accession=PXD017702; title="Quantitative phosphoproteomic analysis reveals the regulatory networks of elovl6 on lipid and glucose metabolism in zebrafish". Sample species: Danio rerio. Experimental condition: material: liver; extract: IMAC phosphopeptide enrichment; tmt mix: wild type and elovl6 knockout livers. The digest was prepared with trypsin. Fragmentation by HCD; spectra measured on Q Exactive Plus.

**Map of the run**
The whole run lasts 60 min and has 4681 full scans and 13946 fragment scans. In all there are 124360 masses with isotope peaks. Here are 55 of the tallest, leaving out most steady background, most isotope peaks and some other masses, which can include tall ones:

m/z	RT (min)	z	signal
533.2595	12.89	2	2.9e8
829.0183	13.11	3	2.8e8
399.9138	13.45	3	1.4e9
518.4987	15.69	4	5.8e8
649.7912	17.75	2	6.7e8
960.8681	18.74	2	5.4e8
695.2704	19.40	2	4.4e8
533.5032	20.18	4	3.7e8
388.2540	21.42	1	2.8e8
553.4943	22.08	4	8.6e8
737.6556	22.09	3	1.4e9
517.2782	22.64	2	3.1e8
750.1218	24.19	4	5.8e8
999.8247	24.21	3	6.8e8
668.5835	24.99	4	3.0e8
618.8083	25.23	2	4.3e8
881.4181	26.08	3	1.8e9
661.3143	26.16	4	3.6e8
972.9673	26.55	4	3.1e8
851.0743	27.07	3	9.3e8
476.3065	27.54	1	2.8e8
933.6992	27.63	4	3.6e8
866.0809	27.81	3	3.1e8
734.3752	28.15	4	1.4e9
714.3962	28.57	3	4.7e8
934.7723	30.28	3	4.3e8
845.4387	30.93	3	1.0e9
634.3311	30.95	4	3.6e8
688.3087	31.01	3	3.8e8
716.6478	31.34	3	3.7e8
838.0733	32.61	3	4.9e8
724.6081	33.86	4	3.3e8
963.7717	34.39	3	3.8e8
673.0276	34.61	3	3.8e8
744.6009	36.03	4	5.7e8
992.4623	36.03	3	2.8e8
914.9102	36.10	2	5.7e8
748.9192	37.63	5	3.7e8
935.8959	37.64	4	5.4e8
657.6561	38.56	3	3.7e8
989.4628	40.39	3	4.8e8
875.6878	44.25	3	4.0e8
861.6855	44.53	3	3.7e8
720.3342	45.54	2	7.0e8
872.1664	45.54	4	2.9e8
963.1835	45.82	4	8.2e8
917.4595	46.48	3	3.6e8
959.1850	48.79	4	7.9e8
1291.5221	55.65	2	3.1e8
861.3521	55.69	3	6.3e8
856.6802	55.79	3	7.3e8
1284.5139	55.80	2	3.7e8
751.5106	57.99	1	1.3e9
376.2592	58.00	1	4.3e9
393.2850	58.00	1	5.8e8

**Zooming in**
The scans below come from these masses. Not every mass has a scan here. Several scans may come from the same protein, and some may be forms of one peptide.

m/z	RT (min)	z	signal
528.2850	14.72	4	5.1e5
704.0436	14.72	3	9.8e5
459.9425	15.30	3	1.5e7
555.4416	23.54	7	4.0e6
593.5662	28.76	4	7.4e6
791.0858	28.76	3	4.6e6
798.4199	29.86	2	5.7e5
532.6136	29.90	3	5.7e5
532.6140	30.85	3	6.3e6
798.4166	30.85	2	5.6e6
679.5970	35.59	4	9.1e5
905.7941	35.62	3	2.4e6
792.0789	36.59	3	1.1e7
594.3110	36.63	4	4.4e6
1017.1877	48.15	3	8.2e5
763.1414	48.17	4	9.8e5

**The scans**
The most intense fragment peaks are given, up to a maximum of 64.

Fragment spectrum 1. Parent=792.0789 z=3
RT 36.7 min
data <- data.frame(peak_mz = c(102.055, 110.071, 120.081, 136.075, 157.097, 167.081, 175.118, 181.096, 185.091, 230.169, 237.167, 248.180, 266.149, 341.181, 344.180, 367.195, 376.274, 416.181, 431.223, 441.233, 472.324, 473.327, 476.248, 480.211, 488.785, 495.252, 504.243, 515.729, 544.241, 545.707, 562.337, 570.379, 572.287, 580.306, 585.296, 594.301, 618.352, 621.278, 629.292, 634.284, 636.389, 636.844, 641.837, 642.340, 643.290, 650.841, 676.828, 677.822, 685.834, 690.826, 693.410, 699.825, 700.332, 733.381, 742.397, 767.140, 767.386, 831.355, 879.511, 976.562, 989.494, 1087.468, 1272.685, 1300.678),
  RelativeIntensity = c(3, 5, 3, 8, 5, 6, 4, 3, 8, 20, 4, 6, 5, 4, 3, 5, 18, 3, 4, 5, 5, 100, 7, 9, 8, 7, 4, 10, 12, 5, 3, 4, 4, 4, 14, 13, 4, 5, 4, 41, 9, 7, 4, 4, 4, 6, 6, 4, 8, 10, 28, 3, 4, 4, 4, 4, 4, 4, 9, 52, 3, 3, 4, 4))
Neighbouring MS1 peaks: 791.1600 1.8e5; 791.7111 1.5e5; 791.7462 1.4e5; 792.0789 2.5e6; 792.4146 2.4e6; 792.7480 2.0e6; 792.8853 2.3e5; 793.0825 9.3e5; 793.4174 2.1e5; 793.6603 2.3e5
Ion assignments: imm. Y (136.075), int. VG (157.097), int. PS-H2O (167.081), int. PS (185.091), intact tag (230.169), y2++ (237.167), int. PSVG (341.181), b4-H3PO4++ (367.195), y1+ (376.274), b4++ (416.181), b5-H3PO4++ (431.223), y2+ (473.327), b5++ (480.211), y7++ (488.785), b7-H3PO4++ (495.252), int. PSVGY (504.243), b6++ (515.729), b7++ (544.241), b9-H3PO4++ (594.301), b3-H3PO4+ (618.352), b9-H2O++ (634.284), y3+ (636.389), b9++ (643.290), b10-H3PO4++ (650.841), b10-H2O++ (690.826), y4+ (693.410), b10++ (699.825), b10++ iso1 (700.332), b4-H3PO4+ (733.381), b4+ (831.355), y6+ (879.511), y7+ (976.562), b7-H3PO4+ (989.494), b7+ (1087.468), b10-H3PO4+ (1300.678)
Top candidate: (+229.16)-RYS(+79.97)DQAGPTIPSVGYPK(+229.16)
Confidence in the match: very high
Not ruled out: none

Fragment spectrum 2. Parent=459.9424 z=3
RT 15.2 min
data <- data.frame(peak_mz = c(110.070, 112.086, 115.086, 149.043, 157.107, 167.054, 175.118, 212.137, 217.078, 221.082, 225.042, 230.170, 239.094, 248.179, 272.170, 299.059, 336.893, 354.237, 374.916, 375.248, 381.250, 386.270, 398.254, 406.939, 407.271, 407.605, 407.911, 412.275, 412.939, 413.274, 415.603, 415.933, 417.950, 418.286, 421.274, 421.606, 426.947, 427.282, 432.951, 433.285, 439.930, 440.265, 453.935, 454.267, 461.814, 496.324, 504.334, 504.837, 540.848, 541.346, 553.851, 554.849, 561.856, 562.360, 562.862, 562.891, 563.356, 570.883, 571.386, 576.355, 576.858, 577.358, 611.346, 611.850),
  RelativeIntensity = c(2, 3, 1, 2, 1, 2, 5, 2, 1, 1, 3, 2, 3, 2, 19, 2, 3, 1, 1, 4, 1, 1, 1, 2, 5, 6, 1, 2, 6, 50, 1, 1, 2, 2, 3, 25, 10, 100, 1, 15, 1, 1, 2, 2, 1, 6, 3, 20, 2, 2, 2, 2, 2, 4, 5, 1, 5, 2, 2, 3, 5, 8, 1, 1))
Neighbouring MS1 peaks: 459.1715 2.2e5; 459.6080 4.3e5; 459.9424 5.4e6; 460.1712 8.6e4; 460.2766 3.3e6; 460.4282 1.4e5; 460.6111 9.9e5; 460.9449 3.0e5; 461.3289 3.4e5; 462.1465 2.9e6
Ion assignments: imm. R-NH3 (112.086), y1-H2O+ (157.107), y1+ (175.118), intact tag (230.170), y2+ (272.170), b1+ (386.270), y5-H3PO4++ (398.254), parent-H3PO4+++ (427.282), parent-H2O+++ (453.935), parent-NH3+++ (454.267), b4-NH3++ (461.814), b5-H3PO4++ (504.837)
Top candidate: (+229.16)-RVPK(+229.16)S(+79.97)PR
Confidence in the match: low
Not ruled out: none

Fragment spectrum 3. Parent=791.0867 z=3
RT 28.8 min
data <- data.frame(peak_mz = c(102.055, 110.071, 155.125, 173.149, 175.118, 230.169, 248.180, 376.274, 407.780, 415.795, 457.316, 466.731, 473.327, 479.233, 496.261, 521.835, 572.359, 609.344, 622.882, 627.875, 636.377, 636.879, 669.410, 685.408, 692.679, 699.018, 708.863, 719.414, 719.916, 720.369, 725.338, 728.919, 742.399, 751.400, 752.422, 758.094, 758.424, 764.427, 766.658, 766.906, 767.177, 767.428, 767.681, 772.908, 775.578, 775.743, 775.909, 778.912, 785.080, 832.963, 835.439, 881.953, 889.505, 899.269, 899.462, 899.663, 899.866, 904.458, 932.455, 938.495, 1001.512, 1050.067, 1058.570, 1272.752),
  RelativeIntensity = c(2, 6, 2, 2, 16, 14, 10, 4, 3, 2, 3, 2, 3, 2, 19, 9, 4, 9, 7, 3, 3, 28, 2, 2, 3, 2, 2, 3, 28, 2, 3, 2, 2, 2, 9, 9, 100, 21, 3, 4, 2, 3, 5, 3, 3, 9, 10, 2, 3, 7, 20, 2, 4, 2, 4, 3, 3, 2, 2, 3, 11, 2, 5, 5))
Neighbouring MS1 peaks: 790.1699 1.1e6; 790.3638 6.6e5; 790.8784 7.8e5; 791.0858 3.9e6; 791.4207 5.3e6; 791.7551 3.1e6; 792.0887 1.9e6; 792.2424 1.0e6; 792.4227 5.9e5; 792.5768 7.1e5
Ion assignments: imm. E (102.055), imm. H (110.071), y1+ (175.118), intact tag (230.169), b4++ (407.780), b5++ (457.316), y4-NH3+ (479.233), y4+ (496.261), b6++ (521.835), b7++ (572.359), y5+ (609.344), b8-H2O++ (627.875), b8++ (636.879), b9++ (685.408), b10-H3PO4++ (719.916), y6-H2O+ (720.369), parent-H3PO4+++ (758.424), parent-H2O+++ (785.080), b12-H3PO4++ (832.963), y7+ (835.439), b12++ (881.953), b13-H3PO4++ (889.505), y8-H3PO4+ (904.458), b13++ (938.495), y9-H3PO4+ (1001.512), b8+ (1272.752)
Top candidate: (+229.16)-GGLK(+229.16)VETEPS(+79.97)PEIPSHR
Confidence in the match: very high
Not ruled out: none

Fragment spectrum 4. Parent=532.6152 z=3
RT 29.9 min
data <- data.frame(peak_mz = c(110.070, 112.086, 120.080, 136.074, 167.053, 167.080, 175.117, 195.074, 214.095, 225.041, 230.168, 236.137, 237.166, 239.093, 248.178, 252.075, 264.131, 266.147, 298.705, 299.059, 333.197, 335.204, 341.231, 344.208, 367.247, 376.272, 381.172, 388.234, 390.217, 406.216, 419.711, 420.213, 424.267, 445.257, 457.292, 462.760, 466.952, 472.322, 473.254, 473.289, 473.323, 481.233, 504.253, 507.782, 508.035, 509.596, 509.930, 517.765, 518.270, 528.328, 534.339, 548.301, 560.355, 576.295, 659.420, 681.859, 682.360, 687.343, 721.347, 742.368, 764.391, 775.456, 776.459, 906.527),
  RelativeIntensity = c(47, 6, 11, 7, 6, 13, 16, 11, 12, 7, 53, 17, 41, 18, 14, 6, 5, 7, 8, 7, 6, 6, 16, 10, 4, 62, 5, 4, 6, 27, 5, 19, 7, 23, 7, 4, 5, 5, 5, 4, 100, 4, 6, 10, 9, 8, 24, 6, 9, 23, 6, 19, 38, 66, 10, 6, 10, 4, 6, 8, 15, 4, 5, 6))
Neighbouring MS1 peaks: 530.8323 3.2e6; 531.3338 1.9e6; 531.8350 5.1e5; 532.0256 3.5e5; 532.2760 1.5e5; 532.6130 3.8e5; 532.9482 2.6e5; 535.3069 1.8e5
Ion assignments: intact tag (230.168), y2++ (237.166), y1+ (376.272), b2+ (388.234), b3+ (445.257), y2+ (473.323), a4+ (548.301), y3+ (560.355), b4+ (576.295), y4+ (659.420), b6-H3PO4+ (742.368)
Top candidate: (+229.16)-SAGMPS(+79.97)PVSPK(+229.16)
Confidence in the match: very high
Not ruled out: none

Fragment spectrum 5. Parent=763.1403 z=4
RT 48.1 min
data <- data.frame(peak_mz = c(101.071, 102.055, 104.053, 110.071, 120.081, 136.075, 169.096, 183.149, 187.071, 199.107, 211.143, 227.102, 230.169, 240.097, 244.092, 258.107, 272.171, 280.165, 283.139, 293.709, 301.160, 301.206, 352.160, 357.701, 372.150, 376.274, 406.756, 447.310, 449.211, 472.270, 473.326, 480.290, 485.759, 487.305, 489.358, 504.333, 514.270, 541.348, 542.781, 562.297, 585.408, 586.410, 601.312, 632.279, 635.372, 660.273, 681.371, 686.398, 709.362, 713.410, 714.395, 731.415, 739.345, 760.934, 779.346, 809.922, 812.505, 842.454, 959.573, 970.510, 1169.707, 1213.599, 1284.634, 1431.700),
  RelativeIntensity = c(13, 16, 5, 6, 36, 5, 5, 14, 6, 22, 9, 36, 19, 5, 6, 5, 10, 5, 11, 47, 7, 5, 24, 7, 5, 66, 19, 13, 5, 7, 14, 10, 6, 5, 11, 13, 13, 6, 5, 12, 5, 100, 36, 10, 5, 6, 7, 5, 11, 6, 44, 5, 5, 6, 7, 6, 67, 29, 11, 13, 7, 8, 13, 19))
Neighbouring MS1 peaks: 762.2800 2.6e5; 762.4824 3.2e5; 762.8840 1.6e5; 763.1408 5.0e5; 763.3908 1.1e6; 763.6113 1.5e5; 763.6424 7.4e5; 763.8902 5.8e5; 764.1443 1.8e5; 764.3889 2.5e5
Ion assignments: imm. Q (101.071), imm. E (102.055), imm. F (120.081), int. PA (169.096), int. PL-CO (183.149), int. GE (187.071), int. PE-CO (199.107), int. PL (211.143), int. PE (227.102), intact tag (230.169), int. QE-H2O (240.097), int. GGE (244.092), int. QE (258.107), int. PAN (283.139), y3++ (293.709), int. QGGE (372.150), y1+ (376.274), y5++ (406.756), b2+ (472.270), y6++ (480.290), y2+ (489.358), y3+ (586.410), b3+ (601.312), int. PANS(+79.97)PL (660.273), a4+ (686.398), b4+ (714.395), y12-H3PO4++ (760.934), y12++ (809.922), y5+ (812.505), b5+ (842.454), y6+ (959.573), b6+ (970.510), y8+ (1169.707), b9+ (1213.599), b10+ (1284.634), b11+ (1431.700)
Top candidate: (+229.16)-NQEIQQGGEAFPANS(+79.97)PLFPEPIK(+229.16)
Confidence in the match: very high
Not ruled out: none

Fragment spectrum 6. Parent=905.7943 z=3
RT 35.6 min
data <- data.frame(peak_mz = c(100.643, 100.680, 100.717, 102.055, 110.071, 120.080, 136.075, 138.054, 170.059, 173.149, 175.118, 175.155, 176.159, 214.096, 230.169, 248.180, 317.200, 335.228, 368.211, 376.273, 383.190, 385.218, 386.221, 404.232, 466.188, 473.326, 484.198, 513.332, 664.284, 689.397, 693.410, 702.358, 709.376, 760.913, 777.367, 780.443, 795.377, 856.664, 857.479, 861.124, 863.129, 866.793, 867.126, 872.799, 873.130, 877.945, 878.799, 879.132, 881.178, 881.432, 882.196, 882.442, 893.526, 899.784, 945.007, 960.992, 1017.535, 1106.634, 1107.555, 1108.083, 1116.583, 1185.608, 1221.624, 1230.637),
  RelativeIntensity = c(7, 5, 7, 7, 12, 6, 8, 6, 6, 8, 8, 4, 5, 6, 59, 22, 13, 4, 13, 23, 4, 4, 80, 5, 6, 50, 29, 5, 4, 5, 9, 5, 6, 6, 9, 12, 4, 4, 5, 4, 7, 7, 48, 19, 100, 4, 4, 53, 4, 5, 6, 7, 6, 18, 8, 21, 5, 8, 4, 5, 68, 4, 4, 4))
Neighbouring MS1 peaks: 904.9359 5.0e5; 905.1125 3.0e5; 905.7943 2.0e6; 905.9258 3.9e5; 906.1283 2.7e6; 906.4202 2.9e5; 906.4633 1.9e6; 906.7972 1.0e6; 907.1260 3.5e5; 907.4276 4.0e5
Ion assignments: imm. E (102.055), imm. Y (136.075), intact tag (230.169), b1+ (317.200), y1+ (376.273), b2-H3PO4+ (386.221), b2-H2O+ (466.188), y2+ (473.326), b2+ (484.198), b4-H2O+ (664.284), y4+ (693.410), y12++ (760.913), b5-H2O+ (777.367), y5+ (780.443), b5+ (795.377), parent-H3PO4+++ (873.130), y6+ (893.526), parent-H2O+++ (899.784), y16++ (960.992), y17++ (1017.535), y9+ (1106.634), y19++ (1116.583)
Top candidate: (+229.16)-SS(+79.97)PTLPSSEREEGGVLSGYPK(+229.16)
Confidence in the match: very high
Not ruled out: none

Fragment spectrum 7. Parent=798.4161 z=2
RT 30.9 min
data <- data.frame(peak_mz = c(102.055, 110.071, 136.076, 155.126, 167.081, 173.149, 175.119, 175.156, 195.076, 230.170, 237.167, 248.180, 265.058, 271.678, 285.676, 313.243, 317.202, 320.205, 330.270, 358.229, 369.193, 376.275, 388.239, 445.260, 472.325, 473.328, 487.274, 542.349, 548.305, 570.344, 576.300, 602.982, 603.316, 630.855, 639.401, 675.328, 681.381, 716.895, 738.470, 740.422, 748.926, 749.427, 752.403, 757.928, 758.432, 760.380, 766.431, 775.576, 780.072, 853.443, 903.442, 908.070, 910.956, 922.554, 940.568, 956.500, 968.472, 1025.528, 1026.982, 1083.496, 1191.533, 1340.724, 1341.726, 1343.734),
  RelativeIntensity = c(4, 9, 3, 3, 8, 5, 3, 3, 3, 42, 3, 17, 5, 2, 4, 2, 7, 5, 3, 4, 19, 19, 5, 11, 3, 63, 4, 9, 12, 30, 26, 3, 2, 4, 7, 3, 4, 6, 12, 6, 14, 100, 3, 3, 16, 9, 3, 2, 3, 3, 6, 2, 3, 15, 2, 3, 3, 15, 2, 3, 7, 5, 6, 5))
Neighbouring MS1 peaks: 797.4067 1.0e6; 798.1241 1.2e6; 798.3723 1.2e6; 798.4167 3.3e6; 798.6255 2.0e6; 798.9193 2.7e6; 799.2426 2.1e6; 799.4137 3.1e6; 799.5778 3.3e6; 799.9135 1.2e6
The same neutral mass as scan 4, at another charge. A modification may sit on another residue here, which would move the fragments between the two sites. Shared peaks include that scan's b2+, b3+, b4+, y1+ and y2+.
Ion assignments: intact tag (230.170), int. S(+79.97)P (265.058), b1+ (317.202), y1+ (376.275), b2+ (388.239), b3+ (445.260), y2+ (473.328), y3-H3PO4+ (542.349), a4+ (548.305), b4+ (576.300), y5-H3PO4+ (738.470), parent-H3PO4++ (749.427), b6+ (760.380), y7-H3PO4+ (922.554), b8+ (956.500), b9-H3PO4+ (1025.528)
Top candidate: (+229.16)-SAGMPSPVS(+79.97)PK(+229.16)
Confidence in the match: very high
Not ruled out: none

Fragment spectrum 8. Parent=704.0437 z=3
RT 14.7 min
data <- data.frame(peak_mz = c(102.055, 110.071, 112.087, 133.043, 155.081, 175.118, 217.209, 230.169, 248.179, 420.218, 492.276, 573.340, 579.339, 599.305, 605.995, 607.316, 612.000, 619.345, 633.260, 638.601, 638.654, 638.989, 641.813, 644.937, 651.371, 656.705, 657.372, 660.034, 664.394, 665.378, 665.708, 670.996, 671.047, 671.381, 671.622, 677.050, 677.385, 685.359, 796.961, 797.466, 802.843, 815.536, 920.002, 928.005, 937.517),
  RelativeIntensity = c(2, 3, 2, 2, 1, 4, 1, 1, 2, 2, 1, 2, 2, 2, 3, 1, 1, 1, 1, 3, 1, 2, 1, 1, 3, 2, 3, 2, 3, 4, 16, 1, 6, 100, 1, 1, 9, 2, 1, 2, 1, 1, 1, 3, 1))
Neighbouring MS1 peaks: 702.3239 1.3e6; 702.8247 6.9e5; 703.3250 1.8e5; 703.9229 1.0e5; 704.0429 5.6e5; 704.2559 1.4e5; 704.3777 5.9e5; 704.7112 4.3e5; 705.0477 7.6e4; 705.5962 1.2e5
Ion assignments: imm. E (102.055), imm. R-NH3 (112.087), y1+ (175.118), intact tag (230.169), y4+ (420.218), y11-H3PO4++ (599.305), b7++ (664.394), parent-H3PO4+++ (671.381), y7-H3PO4+ (685.359), b10-H3PO4++ (796.961), b10-H3PO4++ iso1 (797.466), b3+ (815.536)
Top candidate: (+229.16)-K(+229.16)VEQNNRPVS(+79.97)STGR
Confidence in the match: high
Not ruled out: none

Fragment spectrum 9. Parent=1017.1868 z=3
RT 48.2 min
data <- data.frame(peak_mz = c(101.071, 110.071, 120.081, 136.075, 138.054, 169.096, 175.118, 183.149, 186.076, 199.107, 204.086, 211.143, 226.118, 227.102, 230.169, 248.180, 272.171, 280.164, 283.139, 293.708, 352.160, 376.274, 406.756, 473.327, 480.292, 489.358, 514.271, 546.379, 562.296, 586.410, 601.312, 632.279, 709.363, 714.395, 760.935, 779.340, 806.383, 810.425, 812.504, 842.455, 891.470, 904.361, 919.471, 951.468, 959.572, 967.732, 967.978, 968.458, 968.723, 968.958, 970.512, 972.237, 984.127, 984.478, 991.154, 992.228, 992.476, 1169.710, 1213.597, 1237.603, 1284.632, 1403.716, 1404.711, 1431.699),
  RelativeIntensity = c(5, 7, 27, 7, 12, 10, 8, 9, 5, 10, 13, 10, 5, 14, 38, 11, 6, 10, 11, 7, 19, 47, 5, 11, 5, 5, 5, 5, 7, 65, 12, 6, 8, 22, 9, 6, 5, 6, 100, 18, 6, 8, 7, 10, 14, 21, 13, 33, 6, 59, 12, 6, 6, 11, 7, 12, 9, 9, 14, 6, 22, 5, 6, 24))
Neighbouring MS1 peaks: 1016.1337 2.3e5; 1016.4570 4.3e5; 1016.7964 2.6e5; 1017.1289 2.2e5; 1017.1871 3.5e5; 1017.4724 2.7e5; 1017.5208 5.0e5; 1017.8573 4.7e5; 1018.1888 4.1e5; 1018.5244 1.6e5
The same neutral mass as scan 5, at another charge and at about the same time. Shared peaks include scan 5's y2+, y3+, y3++, y5+, y5++, y6+, y6++ and y8+.
Ion assignments: imm. Q (101.071), imm. F (120.081), int. PA (169.096), int. PL-CO (183.149), int. PE-CO (199.107), int. PL (211.143), int. PE (227.102), intact tag (230.169), int. PAN (283.139), y3++ (293.708), y1+ (376.274), y5++ (406.756), y6++ (480.292), y2+ (489.358), y3+ (586.410), b3+ (601.312), b4+ (714.395), y12-H3PO4++ (760.935), y5+ (812.504), b5+ (842.455), y6+ (959.572), b6+ (970.512), y8+ (1169.710), b9+ (1213.597), b10+ (1284.632), b11+ (1431.699)
Top candidate: (+229.16)-NQEIQQGGEAFPANS(+79.97)PLFPEPIK(+229.16)
Confidence in the match: very high
Not ruled out: none

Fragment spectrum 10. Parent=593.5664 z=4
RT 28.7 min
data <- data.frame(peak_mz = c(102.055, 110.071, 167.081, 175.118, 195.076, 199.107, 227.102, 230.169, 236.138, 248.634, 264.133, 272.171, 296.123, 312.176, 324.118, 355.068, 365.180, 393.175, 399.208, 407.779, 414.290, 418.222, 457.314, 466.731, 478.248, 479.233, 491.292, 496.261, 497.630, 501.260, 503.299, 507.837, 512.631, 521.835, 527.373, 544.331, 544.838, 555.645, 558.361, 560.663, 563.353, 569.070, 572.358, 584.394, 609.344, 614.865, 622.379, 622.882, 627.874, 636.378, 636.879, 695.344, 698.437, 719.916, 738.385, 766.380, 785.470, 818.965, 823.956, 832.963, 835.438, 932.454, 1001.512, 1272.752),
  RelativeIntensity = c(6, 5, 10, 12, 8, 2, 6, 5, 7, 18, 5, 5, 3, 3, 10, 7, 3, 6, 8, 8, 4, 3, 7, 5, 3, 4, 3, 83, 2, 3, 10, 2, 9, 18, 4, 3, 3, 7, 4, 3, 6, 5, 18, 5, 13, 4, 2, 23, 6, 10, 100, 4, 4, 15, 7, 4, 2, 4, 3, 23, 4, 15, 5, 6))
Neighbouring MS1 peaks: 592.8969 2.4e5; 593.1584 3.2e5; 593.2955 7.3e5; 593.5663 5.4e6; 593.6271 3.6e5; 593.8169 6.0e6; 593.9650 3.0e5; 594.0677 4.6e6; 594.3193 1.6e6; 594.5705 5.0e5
Same neutral mass as scan 3, at another charge and at about the same time. Recurring here: that scan's b6++, b7++, b8+, b8++, y1+, y4+, y5+ and y7+.
Ion assignments: imm. E (102.055), imm. H (110.071), y1+ (175.118), int. EP-CO (199.107), int. EP (227.102), intact tag (230.169), y4++ (248.634), y2+ (312.176), y3+ (399.208), b4++ (407.779), y7++ (418.222), b5++ (457.314), y4-H2O+ (478.248), y4-NH3+ (479.233), y4+ (496.261), y9-H3PO4++ (501.260), b6++ (521.835), b7-H2O++ (563.353), parent-H3PO4++++ (569.070), b7++ (572.358), y5+ (609.344), b8-H2O++ (627.874), b8++ (636.879), b10-H3PO4++ (719.916), y6+ (738.385), b12-H3PO4++ (832.963), y7+ (835.438), y9-H3PO4+ (1001.512), b8+ (1272.752)
Top candidate: (+229.16)-GGLK(+229.16)VETEPS(+79.97)PEIPSHR
Confidence in the match: very high
Not ruled out: none

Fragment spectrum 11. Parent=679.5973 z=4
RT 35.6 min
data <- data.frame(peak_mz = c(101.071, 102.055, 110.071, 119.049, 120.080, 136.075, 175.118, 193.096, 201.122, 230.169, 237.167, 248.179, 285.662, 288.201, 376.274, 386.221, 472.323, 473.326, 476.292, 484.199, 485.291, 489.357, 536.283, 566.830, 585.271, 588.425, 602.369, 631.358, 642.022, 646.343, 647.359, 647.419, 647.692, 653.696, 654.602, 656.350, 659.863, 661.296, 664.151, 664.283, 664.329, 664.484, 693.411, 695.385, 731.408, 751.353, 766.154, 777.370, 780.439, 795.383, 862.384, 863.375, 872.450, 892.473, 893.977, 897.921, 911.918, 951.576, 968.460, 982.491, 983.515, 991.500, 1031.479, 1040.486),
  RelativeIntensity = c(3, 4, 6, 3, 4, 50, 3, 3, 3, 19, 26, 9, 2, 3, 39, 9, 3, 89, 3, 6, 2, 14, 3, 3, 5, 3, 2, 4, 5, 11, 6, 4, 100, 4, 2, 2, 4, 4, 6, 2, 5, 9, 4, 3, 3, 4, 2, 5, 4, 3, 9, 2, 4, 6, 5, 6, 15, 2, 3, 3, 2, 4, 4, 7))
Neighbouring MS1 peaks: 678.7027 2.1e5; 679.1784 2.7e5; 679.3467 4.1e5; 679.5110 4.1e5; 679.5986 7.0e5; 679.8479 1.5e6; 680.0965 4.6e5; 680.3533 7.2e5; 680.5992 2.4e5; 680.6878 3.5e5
The same neutral mass as scan 6, at another charge and at about the same time. The peaks in common include scan 6's b2+, b5+, y1+, y2+, y4+ and y5+.
Ion assignments: imm. E (102.055), imm. Y (136.075), int. LS (201.122), intact tag (230.169), y2++ (237.167), y1+ (376.274), b2-H3PO4+ (386.221), y2+ (473.326), b2+ (484.199), b4-H2O+ (664.283), y4+ (693.411), b5-H2O+ (777.370), y5+ (780.439), b5+ (795.383), b14++ (862.384), b15++ (911.918), b16++ (968.460), b18-H3PO4++ (991.500), b18-H2O++ (1031.479), b18++ (1040.486)
Top candidate: (+229.16)-SS(+79.97)PTLPSSEREEGGVLSGYPK(+229.16)
Confidence in the match: moderate
Not ruled out: (+229.16)-S(+79.97)SPTLPSSEREEGGVLSGYPK(+229.16), very low

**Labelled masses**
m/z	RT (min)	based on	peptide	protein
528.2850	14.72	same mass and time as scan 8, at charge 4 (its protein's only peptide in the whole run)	(+229.16)-K(+229.16)VEQNNRPVS(+79.97)STGR	wasla (rests on one peptide)
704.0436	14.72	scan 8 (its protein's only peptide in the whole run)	(+229.16)-K(+229.16)VEQNNRPVS(+79.97)STGR	wasla (rests on one peptide)
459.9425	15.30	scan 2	(+229.16)-RVPK(+229.16)S(+79.97)PR (only a guess)	aff4, if the peptide is right
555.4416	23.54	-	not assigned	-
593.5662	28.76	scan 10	(+229.16)-GGLK(+229.16)VETEPS(+79.97)PEIPSHR	aff4
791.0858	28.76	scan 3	(+229.16)-GGLK(+229.16)VETEPS(+79.97)PEIPSHR	aff4
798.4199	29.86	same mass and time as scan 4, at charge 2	(+229.16)-SAGMPS(+79.97)PVSPK(+229.16)	aff4
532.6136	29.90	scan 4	(+229.16)-SAGMPS(+79.97)PVSPK(+229.16)	aff4
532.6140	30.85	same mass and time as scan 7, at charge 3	(+229.16)-SAGMPSPVS(+79.97)PK(+229.16)	aff4
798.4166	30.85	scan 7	(+229.16)-SAGMPSPVS(+79.97)PK(+229.16)	aff4
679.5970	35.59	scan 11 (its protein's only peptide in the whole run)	(+229.16)-SS(+79.97)PTLPSSEREEGGVLSGYPK(+229.16) (site uncertain)	kdm3b (rests on one peptide)
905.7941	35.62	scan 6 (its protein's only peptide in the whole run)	(+229.16)-SS(+79.97)PTLPSSEREEGGVLSGYPK(+229.16)	kdm3b (rests on one peptide)
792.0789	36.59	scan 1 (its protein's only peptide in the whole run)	(+229.16)-RYS(+79.97)DQAGPTIPSVGYPK(+229.16)	mark3b (rests on one peptide)
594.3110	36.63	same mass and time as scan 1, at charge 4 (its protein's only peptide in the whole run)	(+229.16)-RYS(+79.97)DQAGPTIPSVGYPK(+229.16)	mark3b (rests on one peptide)
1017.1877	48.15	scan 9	(+229.16)-NQEIQQGGEAFPANS(+79.97)PLFPEPIK(+229.16)	aff4
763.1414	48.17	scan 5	(+229.16)-NQEIQQGGEAFPANS(+79.97)PLFPEPIK(+229.16)	aff4

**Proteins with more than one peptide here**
- Scans 3, 4, 5, 7, 9 and 10: 3 peptides of AF4/FMR2 family member 4 isoform X1 (aff4, A0AC58IBK7). These scans cover residues 25-47, 553-569 and 973-983 of its 1085 residues. Scan 2 may belong here too.